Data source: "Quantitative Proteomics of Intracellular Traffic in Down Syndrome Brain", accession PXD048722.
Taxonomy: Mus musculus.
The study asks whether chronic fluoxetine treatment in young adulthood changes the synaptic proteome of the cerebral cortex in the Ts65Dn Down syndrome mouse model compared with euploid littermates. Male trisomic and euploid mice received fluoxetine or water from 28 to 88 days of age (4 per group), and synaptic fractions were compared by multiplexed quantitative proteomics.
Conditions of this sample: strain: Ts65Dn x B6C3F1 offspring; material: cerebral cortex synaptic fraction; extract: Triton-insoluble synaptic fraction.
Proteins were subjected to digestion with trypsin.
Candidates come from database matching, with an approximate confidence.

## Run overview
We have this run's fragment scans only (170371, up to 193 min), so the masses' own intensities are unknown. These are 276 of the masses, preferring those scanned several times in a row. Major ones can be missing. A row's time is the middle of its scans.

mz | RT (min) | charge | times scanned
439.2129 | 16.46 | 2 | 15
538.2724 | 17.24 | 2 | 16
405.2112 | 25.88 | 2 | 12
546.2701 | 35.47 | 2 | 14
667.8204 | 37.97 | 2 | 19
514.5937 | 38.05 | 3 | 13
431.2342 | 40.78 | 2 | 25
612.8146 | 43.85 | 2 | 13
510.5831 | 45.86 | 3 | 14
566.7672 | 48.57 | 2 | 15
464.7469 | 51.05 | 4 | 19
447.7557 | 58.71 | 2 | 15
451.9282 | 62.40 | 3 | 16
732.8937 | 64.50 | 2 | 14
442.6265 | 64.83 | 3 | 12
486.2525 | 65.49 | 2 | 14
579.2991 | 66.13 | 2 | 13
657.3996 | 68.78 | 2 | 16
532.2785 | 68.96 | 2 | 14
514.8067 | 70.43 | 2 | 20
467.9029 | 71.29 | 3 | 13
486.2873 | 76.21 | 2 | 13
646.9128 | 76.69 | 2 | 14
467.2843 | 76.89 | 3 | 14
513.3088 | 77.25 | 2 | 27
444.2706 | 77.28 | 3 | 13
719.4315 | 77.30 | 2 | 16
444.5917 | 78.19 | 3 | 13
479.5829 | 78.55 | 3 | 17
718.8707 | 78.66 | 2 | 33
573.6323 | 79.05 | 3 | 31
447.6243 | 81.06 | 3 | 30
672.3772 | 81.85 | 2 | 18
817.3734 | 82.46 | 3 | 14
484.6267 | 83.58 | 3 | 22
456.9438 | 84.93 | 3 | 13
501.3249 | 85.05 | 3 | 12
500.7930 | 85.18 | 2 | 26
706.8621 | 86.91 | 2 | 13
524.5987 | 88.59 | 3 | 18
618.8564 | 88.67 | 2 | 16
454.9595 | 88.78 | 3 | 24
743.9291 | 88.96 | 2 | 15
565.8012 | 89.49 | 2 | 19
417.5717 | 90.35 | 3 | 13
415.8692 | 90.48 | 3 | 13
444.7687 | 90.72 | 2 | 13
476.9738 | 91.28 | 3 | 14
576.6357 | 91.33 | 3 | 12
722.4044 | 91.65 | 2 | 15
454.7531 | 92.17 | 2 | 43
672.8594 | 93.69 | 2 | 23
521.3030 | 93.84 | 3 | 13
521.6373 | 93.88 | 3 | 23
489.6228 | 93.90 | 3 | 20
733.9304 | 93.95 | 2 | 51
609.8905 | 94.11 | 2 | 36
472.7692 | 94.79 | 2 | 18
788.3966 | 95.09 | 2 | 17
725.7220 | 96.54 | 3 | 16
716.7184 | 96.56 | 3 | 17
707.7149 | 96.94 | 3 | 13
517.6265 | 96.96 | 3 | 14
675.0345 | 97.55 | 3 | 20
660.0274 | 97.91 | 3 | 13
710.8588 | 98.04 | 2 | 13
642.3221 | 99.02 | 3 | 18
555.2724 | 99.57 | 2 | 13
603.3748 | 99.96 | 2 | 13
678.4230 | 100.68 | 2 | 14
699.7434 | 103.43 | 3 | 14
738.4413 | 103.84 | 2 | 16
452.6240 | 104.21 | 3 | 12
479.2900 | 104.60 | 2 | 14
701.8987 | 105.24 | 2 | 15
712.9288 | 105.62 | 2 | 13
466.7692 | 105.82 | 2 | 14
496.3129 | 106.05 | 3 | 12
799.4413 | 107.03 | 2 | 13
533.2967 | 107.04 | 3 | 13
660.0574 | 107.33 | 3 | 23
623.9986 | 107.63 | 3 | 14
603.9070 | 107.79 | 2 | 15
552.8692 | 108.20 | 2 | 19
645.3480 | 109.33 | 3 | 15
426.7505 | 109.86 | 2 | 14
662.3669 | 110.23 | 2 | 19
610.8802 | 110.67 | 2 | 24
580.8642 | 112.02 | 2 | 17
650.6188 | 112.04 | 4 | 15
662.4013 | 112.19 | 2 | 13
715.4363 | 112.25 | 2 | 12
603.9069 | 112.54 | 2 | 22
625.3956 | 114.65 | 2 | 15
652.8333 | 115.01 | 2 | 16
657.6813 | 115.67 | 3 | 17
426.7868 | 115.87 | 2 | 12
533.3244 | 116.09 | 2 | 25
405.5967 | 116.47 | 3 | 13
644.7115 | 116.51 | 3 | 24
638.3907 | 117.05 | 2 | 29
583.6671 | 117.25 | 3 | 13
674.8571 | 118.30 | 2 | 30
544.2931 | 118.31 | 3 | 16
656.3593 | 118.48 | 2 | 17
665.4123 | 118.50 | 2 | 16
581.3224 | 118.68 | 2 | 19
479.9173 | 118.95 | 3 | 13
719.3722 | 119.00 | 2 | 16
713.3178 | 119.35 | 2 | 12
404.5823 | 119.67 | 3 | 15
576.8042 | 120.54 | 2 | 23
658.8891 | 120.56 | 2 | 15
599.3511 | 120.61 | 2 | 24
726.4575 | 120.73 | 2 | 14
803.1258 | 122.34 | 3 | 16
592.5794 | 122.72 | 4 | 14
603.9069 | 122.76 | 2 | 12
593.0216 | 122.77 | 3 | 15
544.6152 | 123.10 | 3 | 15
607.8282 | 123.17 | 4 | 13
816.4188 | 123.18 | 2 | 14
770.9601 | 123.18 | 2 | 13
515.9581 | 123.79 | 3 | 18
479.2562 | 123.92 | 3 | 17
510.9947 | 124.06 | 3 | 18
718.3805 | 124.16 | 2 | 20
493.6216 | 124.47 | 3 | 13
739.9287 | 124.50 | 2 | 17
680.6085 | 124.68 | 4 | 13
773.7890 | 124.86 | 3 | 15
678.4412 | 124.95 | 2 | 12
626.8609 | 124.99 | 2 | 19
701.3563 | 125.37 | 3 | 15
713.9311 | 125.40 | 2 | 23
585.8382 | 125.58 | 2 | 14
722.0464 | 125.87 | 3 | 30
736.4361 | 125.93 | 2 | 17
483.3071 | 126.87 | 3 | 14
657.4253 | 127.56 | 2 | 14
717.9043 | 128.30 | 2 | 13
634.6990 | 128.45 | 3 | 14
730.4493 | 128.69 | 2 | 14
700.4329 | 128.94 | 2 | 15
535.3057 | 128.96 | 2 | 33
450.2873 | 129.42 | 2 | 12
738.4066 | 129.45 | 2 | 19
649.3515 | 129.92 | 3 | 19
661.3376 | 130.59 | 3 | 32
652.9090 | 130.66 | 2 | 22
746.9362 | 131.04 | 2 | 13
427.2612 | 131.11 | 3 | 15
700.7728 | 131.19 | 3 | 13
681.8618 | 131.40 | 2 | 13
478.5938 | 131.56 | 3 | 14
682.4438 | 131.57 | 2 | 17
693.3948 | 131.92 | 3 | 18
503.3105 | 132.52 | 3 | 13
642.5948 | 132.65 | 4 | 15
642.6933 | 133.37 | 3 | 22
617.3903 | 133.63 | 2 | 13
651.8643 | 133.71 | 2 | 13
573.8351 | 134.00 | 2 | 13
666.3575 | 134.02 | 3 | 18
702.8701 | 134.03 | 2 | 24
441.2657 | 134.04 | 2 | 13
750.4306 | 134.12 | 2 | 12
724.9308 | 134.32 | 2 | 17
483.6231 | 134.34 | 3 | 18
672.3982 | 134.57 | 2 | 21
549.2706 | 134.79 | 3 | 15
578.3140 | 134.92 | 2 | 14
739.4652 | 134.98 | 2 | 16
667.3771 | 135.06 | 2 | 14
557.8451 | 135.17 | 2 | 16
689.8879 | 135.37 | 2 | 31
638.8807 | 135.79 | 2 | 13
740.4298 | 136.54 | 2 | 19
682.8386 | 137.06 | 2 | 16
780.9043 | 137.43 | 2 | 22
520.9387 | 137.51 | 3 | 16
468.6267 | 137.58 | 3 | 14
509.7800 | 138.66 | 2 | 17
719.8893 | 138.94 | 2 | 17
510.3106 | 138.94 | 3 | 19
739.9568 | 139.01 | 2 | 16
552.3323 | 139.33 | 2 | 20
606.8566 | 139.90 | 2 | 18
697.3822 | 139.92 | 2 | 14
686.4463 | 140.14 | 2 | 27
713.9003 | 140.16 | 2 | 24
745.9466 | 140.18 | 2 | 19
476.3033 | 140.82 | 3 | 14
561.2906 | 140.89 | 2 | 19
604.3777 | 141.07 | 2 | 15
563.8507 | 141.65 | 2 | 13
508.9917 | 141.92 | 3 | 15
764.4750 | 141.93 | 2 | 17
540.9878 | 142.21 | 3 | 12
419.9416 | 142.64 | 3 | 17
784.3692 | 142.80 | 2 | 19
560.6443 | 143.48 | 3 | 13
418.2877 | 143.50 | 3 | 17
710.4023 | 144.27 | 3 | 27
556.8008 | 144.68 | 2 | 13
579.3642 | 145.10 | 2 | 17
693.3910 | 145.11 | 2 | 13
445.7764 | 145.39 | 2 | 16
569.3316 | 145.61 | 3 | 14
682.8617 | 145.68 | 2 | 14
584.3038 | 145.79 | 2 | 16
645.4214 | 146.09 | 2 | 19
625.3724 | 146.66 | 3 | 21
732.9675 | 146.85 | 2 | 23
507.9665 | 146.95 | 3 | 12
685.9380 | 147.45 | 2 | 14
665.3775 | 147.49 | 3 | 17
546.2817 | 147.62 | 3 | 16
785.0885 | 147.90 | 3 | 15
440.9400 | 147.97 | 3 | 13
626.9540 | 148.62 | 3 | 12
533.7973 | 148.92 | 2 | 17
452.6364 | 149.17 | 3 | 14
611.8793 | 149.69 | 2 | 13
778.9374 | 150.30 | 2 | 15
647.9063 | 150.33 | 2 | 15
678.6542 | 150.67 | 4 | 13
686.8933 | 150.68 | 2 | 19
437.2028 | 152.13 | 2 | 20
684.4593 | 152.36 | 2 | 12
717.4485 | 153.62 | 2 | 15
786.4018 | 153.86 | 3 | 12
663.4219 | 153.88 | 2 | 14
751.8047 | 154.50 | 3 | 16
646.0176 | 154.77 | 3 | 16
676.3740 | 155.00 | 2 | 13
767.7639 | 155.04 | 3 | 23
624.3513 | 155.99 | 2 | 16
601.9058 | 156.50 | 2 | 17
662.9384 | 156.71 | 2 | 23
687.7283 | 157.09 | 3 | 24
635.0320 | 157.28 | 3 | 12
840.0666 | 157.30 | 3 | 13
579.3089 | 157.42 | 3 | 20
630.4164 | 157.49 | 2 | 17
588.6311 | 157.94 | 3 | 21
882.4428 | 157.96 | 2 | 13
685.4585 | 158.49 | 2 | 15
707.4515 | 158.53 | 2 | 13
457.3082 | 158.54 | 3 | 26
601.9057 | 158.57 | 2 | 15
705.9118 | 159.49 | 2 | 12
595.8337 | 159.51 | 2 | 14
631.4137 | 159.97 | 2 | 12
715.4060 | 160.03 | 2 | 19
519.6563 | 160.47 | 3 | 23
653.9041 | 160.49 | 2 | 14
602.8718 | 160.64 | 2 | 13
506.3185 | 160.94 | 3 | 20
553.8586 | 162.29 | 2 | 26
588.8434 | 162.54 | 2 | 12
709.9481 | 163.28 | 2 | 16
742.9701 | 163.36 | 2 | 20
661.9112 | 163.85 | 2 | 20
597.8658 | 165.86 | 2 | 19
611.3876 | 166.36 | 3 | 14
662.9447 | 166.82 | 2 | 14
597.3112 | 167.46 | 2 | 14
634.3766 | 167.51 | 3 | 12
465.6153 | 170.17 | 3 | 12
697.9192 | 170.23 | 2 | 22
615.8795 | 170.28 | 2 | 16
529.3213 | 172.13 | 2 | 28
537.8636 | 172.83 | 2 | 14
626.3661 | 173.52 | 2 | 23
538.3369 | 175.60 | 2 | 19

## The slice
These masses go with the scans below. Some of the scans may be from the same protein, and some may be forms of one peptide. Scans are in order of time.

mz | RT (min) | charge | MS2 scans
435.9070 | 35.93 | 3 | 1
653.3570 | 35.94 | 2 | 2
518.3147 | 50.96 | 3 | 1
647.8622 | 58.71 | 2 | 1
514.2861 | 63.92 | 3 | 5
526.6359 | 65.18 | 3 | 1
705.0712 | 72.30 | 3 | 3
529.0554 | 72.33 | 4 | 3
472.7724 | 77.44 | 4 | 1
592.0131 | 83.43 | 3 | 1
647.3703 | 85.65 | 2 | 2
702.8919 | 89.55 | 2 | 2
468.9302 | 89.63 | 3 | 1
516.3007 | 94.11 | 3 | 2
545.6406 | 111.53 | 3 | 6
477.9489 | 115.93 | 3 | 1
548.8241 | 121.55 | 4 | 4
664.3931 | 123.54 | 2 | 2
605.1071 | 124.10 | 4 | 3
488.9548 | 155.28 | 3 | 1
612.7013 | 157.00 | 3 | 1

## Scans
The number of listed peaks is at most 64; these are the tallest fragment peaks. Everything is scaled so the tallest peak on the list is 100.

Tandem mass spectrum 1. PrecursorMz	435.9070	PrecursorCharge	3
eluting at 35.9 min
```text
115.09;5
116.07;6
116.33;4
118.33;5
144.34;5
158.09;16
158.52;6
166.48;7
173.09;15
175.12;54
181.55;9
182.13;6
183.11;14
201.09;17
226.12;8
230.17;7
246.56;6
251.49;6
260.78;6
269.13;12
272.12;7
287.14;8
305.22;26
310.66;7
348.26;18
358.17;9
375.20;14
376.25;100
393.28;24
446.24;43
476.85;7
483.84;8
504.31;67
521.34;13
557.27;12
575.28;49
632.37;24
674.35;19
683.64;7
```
Suggested sequence: [+304.2071]-AQQVEAAER (confidence 99%)
From: Plectin (Plec, Q9QXS1)
Assignments:
- y1-17, 158.09
- internal-EA-28, 173.09
- y1, 175.12
- internal-EA, 201.09
- internal-EAA, 272.12
- y2-17, 287.14
- intact tag, 305.22
- a1, 348.26
- y3-17, 358.17
- y3, 375.20
- b1, 376.25
- y4, 446.24
- b2, 504.31
- y5-18, 557.27
- y5, 575.28
- b3, 632.37
- y6, 674.35

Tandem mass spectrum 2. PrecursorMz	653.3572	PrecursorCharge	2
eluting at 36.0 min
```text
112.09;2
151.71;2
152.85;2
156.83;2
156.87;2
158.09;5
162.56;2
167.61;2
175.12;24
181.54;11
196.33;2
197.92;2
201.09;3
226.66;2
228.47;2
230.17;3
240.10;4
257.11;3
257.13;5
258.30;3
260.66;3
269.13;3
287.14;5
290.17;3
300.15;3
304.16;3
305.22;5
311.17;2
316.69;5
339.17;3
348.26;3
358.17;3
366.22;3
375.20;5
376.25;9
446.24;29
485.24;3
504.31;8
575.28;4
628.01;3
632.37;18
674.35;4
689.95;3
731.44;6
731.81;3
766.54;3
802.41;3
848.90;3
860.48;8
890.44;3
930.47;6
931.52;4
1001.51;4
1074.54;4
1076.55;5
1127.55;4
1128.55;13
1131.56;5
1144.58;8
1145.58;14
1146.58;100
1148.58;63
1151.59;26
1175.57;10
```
The same neutral mass as scan 1, in a different charge state and at about the same time. Shared peaks include scan 1's b1, b2, b3, y1, y3, y4, y5 and y6.
Suggested sequence: [+304.2071]-AQQVEAAER (confidence 99%)
From: Plectin (Plec, Q9QXS1)
Assignments:
- imm(R-17), 112.09
- y1-17, 158.09
- y1, 175.12
- y2-17, 287.14
- internal-VEA, 300.15
- y2, 304.16
- intact tag, 305.22
- a1, 348.26
- y3-17, 358.17
- y3, 375.20
- b1, 376.25
- y4, 446.24
- internal-QQVE, 485.24
- b2, 504.31
- y5, 575.28
- b3, 632.37
- y6, 674.35
- b4, 731.44
- y7, 802.41
- b5, 860.48
- y8, 930.47
- b6, 931.52

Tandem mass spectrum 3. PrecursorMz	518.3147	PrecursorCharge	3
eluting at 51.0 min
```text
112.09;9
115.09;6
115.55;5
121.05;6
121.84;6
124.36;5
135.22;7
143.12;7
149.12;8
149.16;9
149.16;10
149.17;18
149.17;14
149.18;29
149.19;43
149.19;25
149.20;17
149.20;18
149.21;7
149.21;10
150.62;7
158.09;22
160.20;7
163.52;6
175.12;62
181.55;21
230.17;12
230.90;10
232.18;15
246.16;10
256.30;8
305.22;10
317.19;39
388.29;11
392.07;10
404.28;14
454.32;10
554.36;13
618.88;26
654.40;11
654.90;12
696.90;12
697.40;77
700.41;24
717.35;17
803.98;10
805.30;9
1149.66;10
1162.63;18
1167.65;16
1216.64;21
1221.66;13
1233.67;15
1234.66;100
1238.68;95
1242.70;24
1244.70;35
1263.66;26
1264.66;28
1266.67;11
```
Suggested sequence: [+304.2071]-VK[+304.2071]AEAEAAR (confidence 99%)
From: Plectin (Plec, Q9QXS1)
Assignments:
- imm(R-17), 112.09
- y1-17, 158.09
- y1, 175.12
- y2, 246.16
- intact tag, 305.22
- y3, 317.19
- b1, 404.28
- b3^2, 454.32
- b5^2, 554.36
- b6^2, 618.88
- b7^2, 654.40
- b7^2+i, 654.90
- y7, 717.35
- y8, 1149.66

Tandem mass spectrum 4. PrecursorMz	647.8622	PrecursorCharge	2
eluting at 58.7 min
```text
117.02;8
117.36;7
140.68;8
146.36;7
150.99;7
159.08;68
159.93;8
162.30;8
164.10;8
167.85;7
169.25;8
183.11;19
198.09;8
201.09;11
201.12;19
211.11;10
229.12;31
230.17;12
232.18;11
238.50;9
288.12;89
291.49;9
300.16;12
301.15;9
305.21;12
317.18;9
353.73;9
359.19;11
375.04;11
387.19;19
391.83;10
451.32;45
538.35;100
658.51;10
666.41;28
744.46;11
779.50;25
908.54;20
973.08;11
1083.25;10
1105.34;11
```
Suggested sequence: SAEVELQSK[+304.2071] (confidence 99%)
From: Plectin (Plec, Q9QXS1)
Assignments:
- b2, 159.08
- internal-AE, 201.09
- internal-EV-28, 201.12
- internal-EV-18, 211.11
- internal-EV, 229.12
- b3, 288.12
- internal-AEV, 300.16
- intact tag, 305.21
- a4, 359.19
- b4, 387.19
- y1, 451.32
- y2, 538.35
- y3, 666.41
- y4, 779.50
- y5, 908.54

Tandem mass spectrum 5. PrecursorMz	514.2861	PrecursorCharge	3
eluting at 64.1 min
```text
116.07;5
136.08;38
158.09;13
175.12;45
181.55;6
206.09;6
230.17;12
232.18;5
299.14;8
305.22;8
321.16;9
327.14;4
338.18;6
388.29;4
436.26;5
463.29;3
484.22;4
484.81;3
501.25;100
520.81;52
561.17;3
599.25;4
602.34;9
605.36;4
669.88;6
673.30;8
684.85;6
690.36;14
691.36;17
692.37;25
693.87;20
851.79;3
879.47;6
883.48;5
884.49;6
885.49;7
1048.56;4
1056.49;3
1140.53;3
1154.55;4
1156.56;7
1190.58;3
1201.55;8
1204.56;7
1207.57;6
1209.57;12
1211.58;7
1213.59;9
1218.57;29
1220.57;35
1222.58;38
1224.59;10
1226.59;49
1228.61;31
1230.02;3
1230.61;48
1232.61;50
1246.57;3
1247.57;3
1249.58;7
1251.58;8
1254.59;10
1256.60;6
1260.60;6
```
Suggested sequence: [+304.2071]-MK[+304.2071]GDYYR (confidence 99%)
From: 14-3-3 protein zeta/delta (Ywhaz, P63101) (or a close relative)
Assignments:
- imm(Y), 136.08
- y1-17, 158.09
- y1, 175.12
- intact tag, 305.22
- y2-17, 321.16
- y2, 338.18
- b1, 436.26
- b3^2, 463.29
- y3-17, 484.22
- y3, 501.25
- b4^2, 520.81
- y4-17, 599.25
- b5^2, 602.34
- internal-K[+304.2071]GD, 605.36
- y5, 673.30

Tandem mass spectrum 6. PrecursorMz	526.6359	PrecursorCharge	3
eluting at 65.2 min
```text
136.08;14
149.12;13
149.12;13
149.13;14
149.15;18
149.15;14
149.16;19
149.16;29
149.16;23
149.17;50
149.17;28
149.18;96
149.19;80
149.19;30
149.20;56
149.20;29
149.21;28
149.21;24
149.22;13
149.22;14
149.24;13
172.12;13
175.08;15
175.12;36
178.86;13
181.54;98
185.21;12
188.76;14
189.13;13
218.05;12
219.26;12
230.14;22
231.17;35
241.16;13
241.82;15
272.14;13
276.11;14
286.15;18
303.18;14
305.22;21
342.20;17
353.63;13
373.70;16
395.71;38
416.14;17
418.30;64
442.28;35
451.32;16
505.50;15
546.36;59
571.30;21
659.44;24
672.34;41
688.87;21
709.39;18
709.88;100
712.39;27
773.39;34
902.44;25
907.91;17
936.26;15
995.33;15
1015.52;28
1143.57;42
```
Suggested sequence: [+304.2071]-LQLETTERQR (confidence 99%)
From: Plectin (Plec, Q9QXS1)
Assignments:
- y1, 175.12
- y3^2, 230.14
- y2-17, 286.15
- y2, 303.18
- intact tag, 305.22
- y6^2, 395.71
- b1, 418.30
- b2, 546.36
- y4-17, 571.30
- b3, 659.44
- y5-17, 672.34
- y6-17, 773.39
- y7-17, 902.44
- y8-17, 1015.52
- y9-17, 1143.57

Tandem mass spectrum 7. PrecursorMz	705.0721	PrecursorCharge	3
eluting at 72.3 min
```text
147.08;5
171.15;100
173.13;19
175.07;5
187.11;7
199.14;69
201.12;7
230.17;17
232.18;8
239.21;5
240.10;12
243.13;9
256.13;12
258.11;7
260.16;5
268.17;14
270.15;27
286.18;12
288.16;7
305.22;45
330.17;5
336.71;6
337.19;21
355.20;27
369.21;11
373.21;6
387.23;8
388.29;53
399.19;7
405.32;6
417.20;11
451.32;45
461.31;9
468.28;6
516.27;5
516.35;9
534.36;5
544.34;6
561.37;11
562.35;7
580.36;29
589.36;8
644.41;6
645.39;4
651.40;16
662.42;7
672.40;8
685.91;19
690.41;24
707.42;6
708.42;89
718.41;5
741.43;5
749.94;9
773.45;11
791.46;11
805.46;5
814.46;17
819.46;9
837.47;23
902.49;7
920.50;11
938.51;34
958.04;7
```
Suggested sequence: VVSSIEQK[+304.2071]TEGAEK[+304.2071] (confidence 99%)
From: 14-3-3 protein zeta/delta (Ywhaz, P63101)
Assignments:
- internal-SS-28, 147.08
- a2, 171.15
- internal-SI-28, 173.13
- internal-SS, 175.07
- internal-VS, 187.11
- b2, 199.14
- internal-SI, 201.12
- internal-EQ-18, 240.10
- internal-IE, 243.13
- internal-EQ, 258.11
- b3-18, 268.17
- internal-SSI-18, 270.15
- b3, 286.18
- internal-SSI, 288.16
- intact tag, 305.22
- internal-SIE, 330.17
- b4-18, 355.20
- b4, 373.21
- internal-VSSI, 387.23
- internal-SSIE, 417.20
- y1, 451.32
- b5-18, 468.28
- internal-K[+304.2071]T-18, 516.35
- internal-K[+304.2071]T, 534.36
- internal-QK[+304.2071], 561.37
- y2-18, 562.35
- y2, 580.36
- internal-QK[+304.2071]T-18, 644.41
- y3, 651.40
- internal-QK[+304.2071]T, 662.42
- y7^2, 685.91
- y4-18, 690.41
- y4, 708.42
- y8-17^2, 741.43
- y8^2, 749.94
- internal-EQK[+304.2071]T, 791.46
- y9-18^2, 805.46
- y9^2, 814.46
- y5-18, 819.46
- y5, 837.47
- y6-18, 920.50
- y6, 938.51
- y12^2, 958.04

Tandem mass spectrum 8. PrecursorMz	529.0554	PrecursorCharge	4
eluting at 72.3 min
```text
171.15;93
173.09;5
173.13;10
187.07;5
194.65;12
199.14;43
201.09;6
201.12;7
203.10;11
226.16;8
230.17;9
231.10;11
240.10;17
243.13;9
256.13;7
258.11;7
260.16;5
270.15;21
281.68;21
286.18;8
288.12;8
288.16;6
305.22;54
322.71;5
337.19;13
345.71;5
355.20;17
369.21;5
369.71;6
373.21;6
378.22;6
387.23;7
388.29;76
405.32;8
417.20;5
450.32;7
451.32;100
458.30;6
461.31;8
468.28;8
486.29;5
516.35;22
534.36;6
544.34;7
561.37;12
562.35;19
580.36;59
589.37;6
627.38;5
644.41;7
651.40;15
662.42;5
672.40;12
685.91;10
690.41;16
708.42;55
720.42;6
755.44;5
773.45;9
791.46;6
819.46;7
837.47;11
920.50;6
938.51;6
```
Same neutral mass as scan 7, in a different charge state and at about the same time. Recurring here: scan 7's b4, y1, y2, y3, y4, y5, y6 and y7^2.
Suggested sequence: VVSSIEQK[+304.2071]TEGAEK[+304.2071] (confidence 99%)
From: 14-3-3 protein zeta/delta (Ywhaz, P63101)
Assignments:
- a2, 171.15
- internal-AE-28, 173.09
- internal-SI-28, 173.13
- internal-EG, 187.07
- b2, 199.14
- internal-AE, 201.09
- internal-SI, 201.12
- internal-TE-28, 203.10
- y1^2, 226.16
- internal-TE, 231.10
- internal-EQ-18, 240.10
- internal-IE, 243.13
- internal-EQ, 258.11
- internal-SSI-18, 270.15
- y2-18^2, 281.68
- b3, 286.18
- internal-TEG, 288.12
- internal-SSI, 288.16
- intact tag, 305.22
- y4-18^2, 345.71
- b4-18, 355.20
- b4, 373.21
- internal-VSSI, 387.23
- internal-SSIE, 417.20
- y1, 451.32
- a5, 458.30
- b5-18, 468.28
- b5, 486.29
- internal-K[+304.2071]T-18, 516.35
- internal-K[+304.2071]T, 534.36
- internal-QK[+304.2071], 561.37
- y2-18, 562.35
- y2, 580.36
- internal-QK[+304.2071]T-18, 644.41
- y3, 651.40
- internal-QK[+304.2071]T, 662.42
- y7^2, 685.91
- y4-18, 690.41
- y4, 708.42
- internal-K[+304.2071]TEG, 720.42
- internal-EQK[+304.2071]T, 791.46
- y5-18, 819.46
- y5, 837.47
- y6-18, 920.50
- y6, 938.51

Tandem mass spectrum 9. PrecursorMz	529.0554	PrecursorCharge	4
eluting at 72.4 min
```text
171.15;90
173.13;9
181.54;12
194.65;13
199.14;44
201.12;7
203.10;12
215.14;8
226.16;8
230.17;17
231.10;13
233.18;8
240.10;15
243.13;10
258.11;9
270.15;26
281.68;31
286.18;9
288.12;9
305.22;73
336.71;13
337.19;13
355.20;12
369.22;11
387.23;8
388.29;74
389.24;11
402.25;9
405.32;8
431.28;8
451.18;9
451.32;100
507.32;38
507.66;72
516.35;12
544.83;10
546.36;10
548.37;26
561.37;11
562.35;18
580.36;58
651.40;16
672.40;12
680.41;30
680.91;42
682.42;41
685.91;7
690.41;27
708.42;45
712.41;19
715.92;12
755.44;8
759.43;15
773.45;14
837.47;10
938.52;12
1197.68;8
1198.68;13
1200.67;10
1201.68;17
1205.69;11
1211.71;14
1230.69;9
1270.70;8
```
The same precursor as scan 8 and at about the same time. Recurring here: scan 8's y1, y1^2, y2, y3, y4, y5, y6 and y7^2.
Suggested sequence: VVSSIEQK[+304.2071]TEGAEK[+304.2071] (confidence 99%)
From: 14-3-3 protein zeta/delta (Ywhaz, P63101)
Assignments:
- a2, 171.15
- b2, 199.14
- y1^2, 226.16
- internal-EGA-18, 240.10
- internal-EGA, 258.11
- y2-18^2, 281.68
- b3, 286.18
- internal-TEG, 288.12
- intact tag, 305.22
- b4-18, 355.20
- internal-VSSI, 387.23
- y1, 451.32
- y2-18, 562.35
- y2, 580.36
- y3, 651.40
- y7^2, 685.91
- y4-18, 690.41
- y4, 708.42
- y5, 837.47
- y6, 938.52

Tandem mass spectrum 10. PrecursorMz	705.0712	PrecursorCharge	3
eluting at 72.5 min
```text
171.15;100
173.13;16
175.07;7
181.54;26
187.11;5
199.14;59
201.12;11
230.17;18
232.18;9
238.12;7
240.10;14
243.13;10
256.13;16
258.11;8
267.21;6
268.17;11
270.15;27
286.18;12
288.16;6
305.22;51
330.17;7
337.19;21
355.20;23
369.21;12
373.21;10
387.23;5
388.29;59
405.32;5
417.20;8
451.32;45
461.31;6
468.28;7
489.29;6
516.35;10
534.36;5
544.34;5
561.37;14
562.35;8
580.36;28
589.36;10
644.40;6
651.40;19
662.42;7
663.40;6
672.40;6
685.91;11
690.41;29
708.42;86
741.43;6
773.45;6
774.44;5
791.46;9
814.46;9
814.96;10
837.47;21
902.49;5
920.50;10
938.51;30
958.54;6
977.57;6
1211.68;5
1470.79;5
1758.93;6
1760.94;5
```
The same neutral mass as scan 8, in a different charge state and at about the same time. Shared peaks include that scan's b4, y1, y2, y3, y4, y5, y6 and y7^2.
Suggested sequence: VVSSIEQK[+304.2071]TEGAEK[+304.2071] (confidence 99%)
From: 14-3-3 protein zeta/delta (Ywhaz, P63101)
Assignments:
- a2, 171.15
- internal-SI-28, 173.13
- internal-SS, 175.07
- internal-VS, 187.11
- b2, 199.14
- internal-SI, 201.12
- internal-EQ-18, 240.10
- internal-IE, 243.13
- internal-EQ, 258.11
- b3-18, 268.17
- internal-SSI-18, 270.15
- b3, 286.18
- internal-SSI, 288.16
- intact tag, 305.22
- internal-SIE, 330.17
- b4-18, 355.20
- b4, 373.21
- internal-VSSI, 387.23
- internal-SSIE, 417.20
- y1, 451.32
- b5-18, 468.28
- internal-K[+304.2071]T-18, 516.35
- internal-K[+304.2071]T, 534.36
- internal-QK[+304.2071], 561.37
- y2-18, 562.35
- y2, 580.36
- internal-QK[+304.2071]T-18, 644.40
- y3, 651.40
- internal-QK[+304.2071]T, 662.42
- internal-K[+304.2071]TE, 663.40
- y7^2, 685.91
- y4-18, 690.41
- y4, 708.42
- y8-17^2, 741.43
- internal-EQK[+304.2071]T, 791.46
- y9^2, 814.46
- y9^2+i, 814.96
- y5, 837.47
- y6-18, 920.50
- y6, 938.51

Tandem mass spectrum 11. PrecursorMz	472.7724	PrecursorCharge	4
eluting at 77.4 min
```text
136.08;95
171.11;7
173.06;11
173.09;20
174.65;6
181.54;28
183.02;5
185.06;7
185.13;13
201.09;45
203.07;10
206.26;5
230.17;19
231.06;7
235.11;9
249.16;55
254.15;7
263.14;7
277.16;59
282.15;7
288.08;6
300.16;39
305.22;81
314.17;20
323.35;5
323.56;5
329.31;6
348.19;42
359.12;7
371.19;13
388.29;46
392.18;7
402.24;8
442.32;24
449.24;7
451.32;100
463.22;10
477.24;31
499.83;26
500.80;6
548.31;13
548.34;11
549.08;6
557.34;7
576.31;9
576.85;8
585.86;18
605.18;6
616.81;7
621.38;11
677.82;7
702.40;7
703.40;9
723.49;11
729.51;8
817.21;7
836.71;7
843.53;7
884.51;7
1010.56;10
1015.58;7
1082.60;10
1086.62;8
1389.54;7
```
Suggested sequence: YLAEVAAGDDK[+304.2071]K[+304.2071] (confidence 99%)
From: 14-3-3 protein zeta/delta (Ywhaz, P63101)
Assignments:
- imm(Y), 136.08
- internal-VA, 171.11
- internal-GD, 173.06
- internal-AE-28, 173.09
- internal-LA, 185.13
- internal-AE, 201.09
- internal-DD-28, 203.07
- internal-DD, 231.06
- a2, 249.16
- b2, 277.16
- internal-AEV-18, 282.15
- internal-GDD, 288.08
- internal-AEV, 300.16
- intact tag, 305.22
- internal-LAE, 314.17
- b3, 348.19
- internal-AGDD, 359.12
- internal-AEVA, 371.19
- y2^2, 442.32
- a4, 449.24
- y1, 451.32
- b4, 477.24
- y3^2, 499.83
- a5, 548.31
- y4-18^2, 548.34
- y4^2, 557.34
- b5, 576.31
- y5-18^2, 576.85
- y5^2, 585.86
- y6^2, 621.38

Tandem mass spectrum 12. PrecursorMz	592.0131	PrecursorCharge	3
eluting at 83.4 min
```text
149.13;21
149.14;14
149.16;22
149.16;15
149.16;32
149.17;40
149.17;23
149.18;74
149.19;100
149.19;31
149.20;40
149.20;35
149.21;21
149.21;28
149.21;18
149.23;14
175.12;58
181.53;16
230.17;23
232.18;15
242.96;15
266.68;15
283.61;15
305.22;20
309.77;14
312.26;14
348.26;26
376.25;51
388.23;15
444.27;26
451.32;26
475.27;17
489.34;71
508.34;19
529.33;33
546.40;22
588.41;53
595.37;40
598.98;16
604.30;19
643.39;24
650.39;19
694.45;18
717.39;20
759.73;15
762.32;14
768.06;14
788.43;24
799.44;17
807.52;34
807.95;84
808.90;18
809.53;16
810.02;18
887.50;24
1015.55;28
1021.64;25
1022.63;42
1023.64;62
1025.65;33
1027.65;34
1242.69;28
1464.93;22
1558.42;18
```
Suggested sequence: [+304.2071]-ARQVQVALETAQR (confidence 99%)
From: Plectin (Plec, Q9QXS1)
Assignments:
- y1, 175.12
- b2^2, 266.68
- intact tag, 305.22
- a1, 348.26
- b1, 376.25
- b5^2, 444.27
- y4, 475.27
- b7^2, 529.33
- y5, 604.30
- b3-17, 643.39
- b9^2, 650.39
- y6, 717.39
- y7, 788.43
- y8, 887.50
- y9, 1015.55
- y11, 1242.69

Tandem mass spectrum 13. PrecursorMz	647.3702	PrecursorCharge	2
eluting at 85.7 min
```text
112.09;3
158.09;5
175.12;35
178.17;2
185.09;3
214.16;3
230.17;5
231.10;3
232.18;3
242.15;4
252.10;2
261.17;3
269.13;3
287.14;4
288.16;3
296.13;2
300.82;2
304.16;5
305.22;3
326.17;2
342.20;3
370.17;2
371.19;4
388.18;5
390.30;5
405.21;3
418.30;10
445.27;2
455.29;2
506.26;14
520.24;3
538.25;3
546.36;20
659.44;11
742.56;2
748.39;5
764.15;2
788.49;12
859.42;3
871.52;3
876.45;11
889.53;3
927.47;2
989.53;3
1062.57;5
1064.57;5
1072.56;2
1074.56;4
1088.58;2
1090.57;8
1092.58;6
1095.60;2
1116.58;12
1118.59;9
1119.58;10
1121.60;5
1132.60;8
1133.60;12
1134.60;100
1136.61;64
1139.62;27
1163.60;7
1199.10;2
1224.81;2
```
Compared with scan 6, the neutral mass is about 284.16 Da lighter. The peaks in common include scan 6's b1, b2, b3 and y1.
Suggested sequence: [+304.2071]-LQLETTER (confidence 99%)
From: Plectin (Plec, Q9QXS1)
Assignments:
- imm(R-17), 112.09
- y1-17, 158.09
- y1, 175.12
- y2-17, 287.14
- y2, 304.16
- intact tag, 305.22
- internal-QLE, 371.19
- y3-17, 388.18
- a1, 390.30
- y3, 405.21
- b1, 418.30
- y4, 506.26
- b2, 546.36
- b3, 659.44
- y6, 748.39
- b4, 788.49
- y7-17, 859.42
- b5-18, 871.52
- y7, 876.45
- b5, 889.53

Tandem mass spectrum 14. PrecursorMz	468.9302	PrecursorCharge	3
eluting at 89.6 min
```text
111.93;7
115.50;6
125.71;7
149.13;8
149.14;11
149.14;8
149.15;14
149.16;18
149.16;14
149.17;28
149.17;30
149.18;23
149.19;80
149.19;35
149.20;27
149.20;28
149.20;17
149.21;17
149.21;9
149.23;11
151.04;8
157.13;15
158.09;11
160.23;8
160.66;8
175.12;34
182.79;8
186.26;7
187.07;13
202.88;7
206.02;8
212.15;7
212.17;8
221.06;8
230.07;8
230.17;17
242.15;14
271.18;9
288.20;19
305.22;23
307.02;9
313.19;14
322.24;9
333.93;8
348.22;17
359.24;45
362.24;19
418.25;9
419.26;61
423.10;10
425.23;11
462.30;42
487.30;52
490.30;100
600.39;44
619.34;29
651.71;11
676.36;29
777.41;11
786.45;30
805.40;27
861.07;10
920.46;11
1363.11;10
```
Suggested sequence: [+304.2071]-GGAEGELQALR (confidence 99%)
From: Plectin (Plec, Q9QXS1)
Assignments:
- y1-17, 158.09
- y1, 175.12
- internal-EG, 187.07
- internal-LQ, 242.15
- y2-17, 271.18
- y2, 288.20
- intact tag, 305.22
- internal-LQA, 313.19
- y3, 359.24
- b1, 362.24
- b2, 419.26
- a3, 462.30
- y4, 487.30
- b3, 490.30
- y5, 600.39
- b4, 619.34
- b5, 676.36
- a6, 777.41
- y7, 786.45
- b6, 805.40

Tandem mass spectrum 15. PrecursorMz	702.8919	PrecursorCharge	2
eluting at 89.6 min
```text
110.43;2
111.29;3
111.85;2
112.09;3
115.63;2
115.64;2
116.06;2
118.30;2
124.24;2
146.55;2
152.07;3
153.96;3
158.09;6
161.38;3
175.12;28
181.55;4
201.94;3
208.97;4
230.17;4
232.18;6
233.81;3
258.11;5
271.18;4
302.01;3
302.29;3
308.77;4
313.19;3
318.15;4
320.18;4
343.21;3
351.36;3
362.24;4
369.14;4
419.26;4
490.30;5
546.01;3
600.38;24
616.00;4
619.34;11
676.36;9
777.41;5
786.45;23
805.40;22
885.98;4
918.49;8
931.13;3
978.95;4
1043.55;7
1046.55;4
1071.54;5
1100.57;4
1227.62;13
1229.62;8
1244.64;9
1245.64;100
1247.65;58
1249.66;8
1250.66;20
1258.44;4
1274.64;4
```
Same neutral mass as scan 14, in a different charge state and at about the same time. The peaks in common include that scan's b2, b3, b4, b5, b6, y1, y5 and y7.
Suggested sequence: [+304.2071]-GGAEGELQALR (confidence 99%)
From: Plectin (Plec, Q9QXS1)
Assignments:
- imm(R-17), 112.09
- y1-17, 158.09
- y1, 175.12
- internal-GAE, 258.11
- y2-17, 271.18
- internal-LQA, 313.19
- b1, 362.24
- b2, 419.26
- b3, 490.30
- y5, 600.38
- b4, 619.34
- b5, 676.36
- a6, 777.41
- y7, 786.45
- b6, 805.40
- b7, 918.49
- y10, 1043.55
- b8, 1046.55

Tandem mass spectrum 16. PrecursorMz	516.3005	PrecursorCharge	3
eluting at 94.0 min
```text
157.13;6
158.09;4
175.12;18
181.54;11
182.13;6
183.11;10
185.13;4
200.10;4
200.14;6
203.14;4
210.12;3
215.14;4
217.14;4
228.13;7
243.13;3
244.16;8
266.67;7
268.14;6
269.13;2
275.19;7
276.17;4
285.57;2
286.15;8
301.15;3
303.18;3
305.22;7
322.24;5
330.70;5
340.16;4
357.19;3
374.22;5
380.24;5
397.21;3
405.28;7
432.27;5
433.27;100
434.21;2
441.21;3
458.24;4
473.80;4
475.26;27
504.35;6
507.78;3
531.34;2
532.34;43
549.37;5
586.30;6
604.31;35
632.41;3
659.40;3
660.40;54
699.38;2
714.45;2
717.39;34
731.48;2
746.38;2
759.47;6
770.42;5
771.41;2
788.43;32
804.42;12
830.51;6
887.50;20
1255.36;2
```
Relative to scan 12, the neutral mass is about 227.14 Da lighter. The peaks in common include that scan's y1, y4, y5, y6, y7 and y8.
Suggested sequence: [+304.2071]-QVQVALETAQR (confidence 99%)
From: Plectin (Plec, Q9QXS1)
Assignments:
- internal-AL-28, 157.13
- y1-17, 158.09
- y1, 175.12
- internal-AL, 185.13
- internal-AQ, 200.10
- internal-VQ-28, 200.14
- internal-LE-28, 215.14
- internal-VQ, 228.13
- internal-LE, 243.13
- y2-17, 286.15
- internal-TAQ, 301.15
- y2, 303.18
- intact tag, 305.22
- y3-17, 357.19
- y3, 374.22
- a1, 405.28
- b1, 433.27
- y4-17, 458.24
- y4, 475.26
- a2, 504.35
- b2, 532.34
- y5-18, 586.30
- y5, 604.31
- a3, 632.41
- b3, 660.40
- y6-18, 699.38
- y6, 717.39
- a4, 731.48
- b4, 759.47
- y7-18, 770.42
- y7-17, 771.41
- y7, 788.43
- b5, 830.51
- y8, 887.50

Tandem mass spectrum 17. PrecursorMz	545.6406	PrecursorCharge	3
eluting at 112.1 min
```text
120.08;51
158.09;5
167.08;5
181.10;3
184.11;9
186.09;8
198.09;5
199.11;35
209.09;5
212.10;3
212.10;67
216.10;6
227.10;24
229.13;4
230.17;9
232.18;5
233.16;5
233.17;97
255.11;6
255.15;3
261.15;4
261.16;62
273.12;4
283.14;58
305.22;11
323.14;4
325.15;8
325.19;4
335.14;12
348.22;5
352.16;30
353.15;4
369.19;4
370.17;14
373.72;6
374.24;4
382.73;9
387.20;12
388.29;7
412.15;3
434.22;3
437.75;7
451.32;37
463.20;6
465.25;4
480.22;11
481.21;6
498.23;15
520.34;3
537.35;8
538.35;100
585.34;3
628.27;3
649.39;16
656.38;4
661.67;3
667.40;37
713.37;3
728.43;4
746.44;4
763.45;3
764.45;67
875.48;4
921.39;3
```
Suggested sequence: FLIPNASQPESK[+304.2071] (confidence 99%)
From: 14-3-3 protein zeta/delta (Ywhaz, P63101)
Assignments:
- imm(F), 120.08
- internal-NA-28, 158.09
- internal-PN-28, 184.11
- internal-NA, 186.09
- internal-SQ-18, 198.09
- internal-PE-28, 199.11
- internal-PE-18, 209.09
- internal-PN, 212.10
- internal-SQ, 216.10
- internal-PE, 227.10
- a2, 233.17
- internal-NAS-18, 255.11
- b2, 261.16
- internal-NAS, 273.12
- internal-PNA, 283.14
- intact tag, 305.22
- internal-IPN, 325.19
- internal-PNAS, 370.17
- y4-18^2, 373.72
- b3, 374.24
- y4^2, 382.73
- y5-18^2, 437.75
- y1, 451.32
- internal-PNASQ, 498.23
- y2-18, 520.34
- y2, 538.35
- b5, 585.34
- y3-18, 649.39
- b6, 656.38
- y3, 667.40
- y4-18, 746.44
- y4, 764.45
- y5-17, 875.48

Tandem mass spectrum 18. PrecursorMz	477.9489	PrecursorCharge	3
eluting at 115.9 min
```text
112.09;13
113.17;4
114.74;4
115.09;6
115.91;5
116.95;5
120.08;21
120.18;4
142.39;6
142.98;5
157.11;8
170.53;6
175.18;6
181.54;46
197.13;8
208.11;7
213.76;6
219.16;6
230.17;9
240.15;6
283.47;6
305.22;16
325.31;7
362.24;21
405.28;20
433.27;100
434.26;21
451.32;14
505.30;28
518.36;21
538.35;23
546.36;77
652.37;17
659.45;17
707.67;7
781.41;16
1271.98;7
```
Suggested sequence: [+304.2071]-EAFEISK[+304.2071] (confidence 95%)
From: 14-3-3 protein zeta/delta (Ywhaz, P63101) (or a close relative)
Assignments:
- imm(F), 120.08
- intact tag, 305.22
- b1, 434.26
- y1, 451.32
- b2, 505.30
- y2, 538.35
- b3, 652.37
- b4, 781.41

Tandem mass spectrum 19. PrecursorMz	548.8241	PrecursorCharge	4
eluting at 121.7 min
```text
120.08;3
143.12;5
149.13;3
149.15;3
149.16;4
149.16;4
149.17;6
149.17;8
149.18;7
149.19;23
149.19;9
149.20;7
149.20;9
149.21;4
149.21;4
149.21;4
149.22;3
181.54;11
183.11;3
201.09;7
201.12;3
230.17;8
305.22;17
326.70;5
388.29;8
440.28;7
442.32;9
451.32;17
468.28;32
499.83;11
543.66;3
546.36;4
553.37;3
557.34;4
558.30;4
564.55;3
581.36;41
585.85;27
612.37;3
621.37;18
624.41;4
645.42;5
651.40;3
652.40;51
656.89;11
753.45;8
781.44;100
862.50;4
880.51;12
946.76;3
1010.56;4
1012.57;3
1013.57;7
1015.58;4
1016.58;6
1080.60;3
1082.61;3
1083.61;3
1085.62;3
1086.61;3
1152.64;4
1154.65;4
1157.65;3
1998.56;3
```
Relative to scan 11, the neutral mass is about 304.21 Da heavier. Recurring here: scan 11's y1, y2^2, y3^2, y4^2, y5^2 and y6^2. Shifted by that mass: scan 11's b2 to 581.36, b3 to 652.40, b4 to 781.44, b5 to 880.51.
Suggested sequence: [+304.2071]-YLAEVAAGDDK[+304.2071]K[+304.2071] (confidence 99%)
From: 14-3-3 protein zeta/delta (Ywhaz, P63101)
Assignments:
- internal-AE, 201.09
- intact tag, 305.22
- a1, 440.28
- y2^2, 442.32
- y1, 451.32
- b1, 468.28
- y3^2, 499.83
- a2, 553.37
- y4^2, 557.34
- b2, 581.36
- y5^2, 585.85
- y6-18^2, 612.37
- y6^2, 621.37
- a3, 624.41
- b3, 652.40
- y7^2, 656.89
- a4, 753.45
- b4, 781.44
- b5-18, 862.50
- b5, 880.51

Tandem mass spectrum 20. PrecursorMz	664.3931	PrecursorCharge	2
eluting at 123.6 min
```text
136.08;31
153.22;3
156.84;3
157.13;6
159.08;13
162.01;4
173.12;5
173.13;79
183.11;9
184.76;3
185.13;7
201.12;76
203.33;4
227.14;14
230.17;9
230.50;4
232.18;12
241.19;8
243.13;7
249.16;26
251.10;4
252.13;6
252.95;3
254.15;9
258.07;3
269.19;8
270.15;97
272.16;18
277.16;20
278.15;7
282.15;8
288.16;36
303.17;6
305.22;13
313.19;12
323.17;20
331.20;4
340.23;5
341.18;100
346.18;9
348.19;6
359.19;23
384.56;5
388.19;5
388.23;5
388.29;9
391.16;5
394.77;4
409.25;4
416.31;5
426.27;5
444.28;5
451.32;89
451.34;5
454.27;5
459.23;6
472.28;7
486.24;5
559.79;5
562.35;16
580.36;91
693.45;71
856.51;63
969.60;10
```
Suggested sequence: SLSAIYLEK[+304.2071] (confidence 99%)
From: Plectin (Plec, Q9QXS1)
Assignments:
- imm(Y), 136.08
- internal-AI-28, 157.13
- internal-SA, 159.08
- a2, 173.13
- b2-18, 183.11
- internal-AI, 185.13
- b2, 201.12
- internal-LE, 243.13
- internal-IY-28, 249.16
- internal-LSA-18, 254.15
- b3-18, 270.15
- internal-LSA, 272.16
- internal-IY, 277.16
- b3, 288.16
- intact tag, 305.22
- a4, 331.20
- b4-18, 341.18
- internal-AIY, 348.19
- b4, 359.19
- a5, 444.28
- y1, 451.32
- b5-18, 454.27
- b5, 472.28
- y2-18, 562.35
- y2, 580.36
- y3, 693.45
- y4, 856.51
- y5, 969.60

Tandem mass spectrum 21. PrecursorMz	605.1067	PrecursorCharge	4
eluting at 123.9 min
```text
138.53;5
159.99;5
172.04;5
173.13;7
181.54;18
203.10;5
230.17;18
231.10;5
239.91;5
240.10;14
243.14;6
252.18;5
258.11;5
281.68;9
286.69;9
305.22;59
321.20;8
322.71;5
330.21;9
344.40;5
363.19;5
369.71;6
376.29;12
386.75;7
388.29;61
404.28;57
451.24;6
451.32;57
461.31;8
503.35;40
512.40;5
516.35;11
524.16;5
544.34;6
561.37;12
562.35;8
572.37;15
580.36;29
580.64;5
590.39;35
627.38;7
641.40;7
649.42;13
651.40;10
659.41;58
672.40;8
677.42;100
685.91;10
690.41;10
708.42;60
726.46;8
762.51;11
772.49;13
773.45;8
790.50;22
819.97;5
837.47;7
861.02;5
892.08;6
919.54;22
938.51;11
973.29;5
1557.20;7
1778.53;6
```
Relative to scan 7, the neutral mass is about 304.20 Da heavier. The peaks in common include scan 7's y1, y2, y3, y4, y5, y6 and y7^2. Shifted by that mass: that scan's b2 to 503.35, b3 to 590.39, b4 to 677.42.
Suggested sequence: [+304.2071]-VVSSIEQK[+304.2071]TEGAEK[+304.2071] (confidence 99%)
From: 14-3-3 protein zeta/delta (Ywhaz, P63101)
Assignments:
- internal-TE-28, 203.10
- internal-TE, 231.10
- internal-EQ-18, 240.10
- internal-IE, 243.14
- internal-EQ, 258.11
- y2-18^2, 281.68
- intact tag, 305.22
- a1, 376.29
- b1, 404.28
- y1, 451.32
- b2, 503.35
- internal-QK[+304.2071], 561.37
- y2-18, 562.35
- b3-18, 572.37
- y2, 580.36
- b3, 590.39
- a4, 649.42
- y3, 651.40
- b4-18, 659.41
- b4, 677.42
- y7^2, 685.91
- y4-18, 690.41
- y4, 708.42
- a5, 762.51
- b5-18, 772.49
- b5, 790.50
- y5, 837.47
- b6, 919.54
- y6, 938.51

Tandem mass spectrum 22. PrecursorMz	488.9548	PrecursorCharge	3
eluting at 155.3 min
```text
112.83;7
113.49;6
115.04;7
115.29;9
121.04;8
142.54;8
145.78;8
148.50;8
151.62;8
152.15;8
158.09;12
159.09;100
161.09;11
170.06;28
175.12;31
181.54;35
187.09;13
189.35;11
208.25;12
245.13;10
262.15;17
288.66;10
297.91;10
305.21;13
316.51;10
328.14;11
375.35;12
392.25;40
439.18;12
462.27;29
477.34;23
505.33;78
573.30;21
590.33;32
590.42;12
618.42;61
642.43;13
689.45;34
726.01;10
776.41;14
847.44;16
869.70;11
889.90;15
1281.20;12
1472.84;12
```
Suggested sequence: [+304.2071]-SLLAWQSLSR (confidence 99%)
From: Plectin (Plec, Q9QXS1)
Assignments:
- y1-17, 158.09
- imm(W), 159.09
- y1, 175.12
- y2-17, 245.13
- y2, 262.15
- intact tag, 305.21
- b1, 392.25
- y4, 462.27
- a2, 477.34
- b2, 505.33
- y5-17, 573.30
- y5, 590.33
- a3, 590.42
- b3, 618.42
- b4, 689.45
- y6, 776.41
- y7, 847.44

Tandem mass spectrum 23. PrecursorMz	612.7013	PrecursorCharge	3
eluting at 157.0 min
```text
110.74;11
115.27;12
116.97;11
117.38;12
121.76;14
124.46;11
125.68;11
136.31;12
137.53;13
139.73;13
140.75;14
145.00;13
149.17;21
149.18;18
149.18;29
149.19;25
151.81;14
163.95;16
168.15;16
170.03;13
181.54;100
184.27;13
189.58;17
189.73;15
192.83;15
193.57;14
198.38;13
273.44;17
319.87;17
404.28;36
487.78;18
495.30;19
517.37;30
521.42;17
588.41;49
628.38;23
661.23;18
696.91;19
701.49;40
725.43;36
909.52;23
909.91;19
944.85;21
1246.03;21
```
Suggested sequence: [+304.2071]-VLALPEPSPAAPTLR (confidence 90%)
From: Plectin (Plec, Q9QXS1)
Assignments:
- b1, 404.28
- b2, 517.37
- b3, 588.41
- y6, 628.38
- b4, 701.49
- y7, 725.43
- y9, 909.52

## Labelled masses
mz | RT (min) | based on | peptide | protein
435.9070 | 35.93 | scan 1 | [+304.2071]-AQQVEAAER | Plec
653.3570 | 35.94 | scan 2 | [+304.2071]-AQQVEAAER | Plec
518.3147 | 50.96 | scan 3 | [+304.2071]-VK[+304.2071]AEAEAAR | Plec
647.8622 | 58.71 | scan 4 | SAEVELQSK[+304.2071] | Plec
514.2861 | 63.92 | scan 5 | [+304.2071]-MK[+304.2071]GDYYR | Ywhaz (or a close relative)
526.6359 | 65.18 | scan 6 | [+304.2071]-LQLETTERQR | Plec
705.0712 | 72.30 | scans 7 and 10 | VVSSIEQK[+304.2071]TEGAEK[+304.2071] | Ywhaz
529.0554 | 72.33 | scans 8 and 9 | VVSSIEQK[+304.2071]TEGAEK[+304.2071] | Ywhaz
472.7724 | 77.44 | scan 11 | YLAEVAAGDDK[+304.2071]K[+304.2071] | Ywhaz
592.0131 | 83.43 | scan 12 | [+304.2071]-ARQVQVALETAQR | Plec
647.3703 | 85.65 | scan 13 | [+304.2071]-LQLETTER | Plec
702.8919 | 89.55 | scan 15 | [+304.2071]-GGAEGELQALR | Plec
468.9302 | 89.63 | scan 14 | [+304.2071]-GGAEGELQALR | Plec
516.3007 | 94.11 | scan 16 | [+304.2071]-QVQVALETAQR | Plec
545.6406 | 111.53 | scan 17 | FLIPNASQPESK[+304.2071] | Ywhaz
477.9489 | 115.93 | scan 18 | [+304.2071]-EAFEISK[+304.2071] | Ywhaz (or a close relative)
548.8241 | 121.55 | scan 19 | [+304.2071]-YLAEVAAGDDK[+304.2071]K[+304.2071] | Ywhaz
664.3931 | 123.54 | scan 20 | SLSAIYLEK[+304.2071] | Plec
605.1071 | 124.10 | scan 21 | [+304.2071]-VVSSIEQK[+304.2071]TEGAEK[+304.2071] | Ywhaz
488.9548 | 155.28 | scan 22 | [+304.2071]-SLLAWQSLSR | Plec
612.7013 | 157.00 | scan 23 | [+304.2071]-VLALPEPSPAAPTLR | Plec

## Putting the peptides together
- Scans 1, 2, 3, 4, 6, 12, 13, 14, 15, 16, 20, 22 and 23: 11 peptides of Plectin (Plec, Q9QXS1). These scans cover residues 1037-1046, 1195-1209, 1224-1232, 1582-1590, 1604-1624, 1666-1674 and 1705-1726 of its 4691 residues.
- Scans 5, 7, 8, 9, 10, 11, 17, 18, 19 and 21: 5 peptides of 14-3-3 protein zeta/delta (Ywhaz, P63101). These scans cover residues 61-74, 104-115, 121-139 and 151-157 of its 245 residues. 2 of the peptides could also come from a close relative.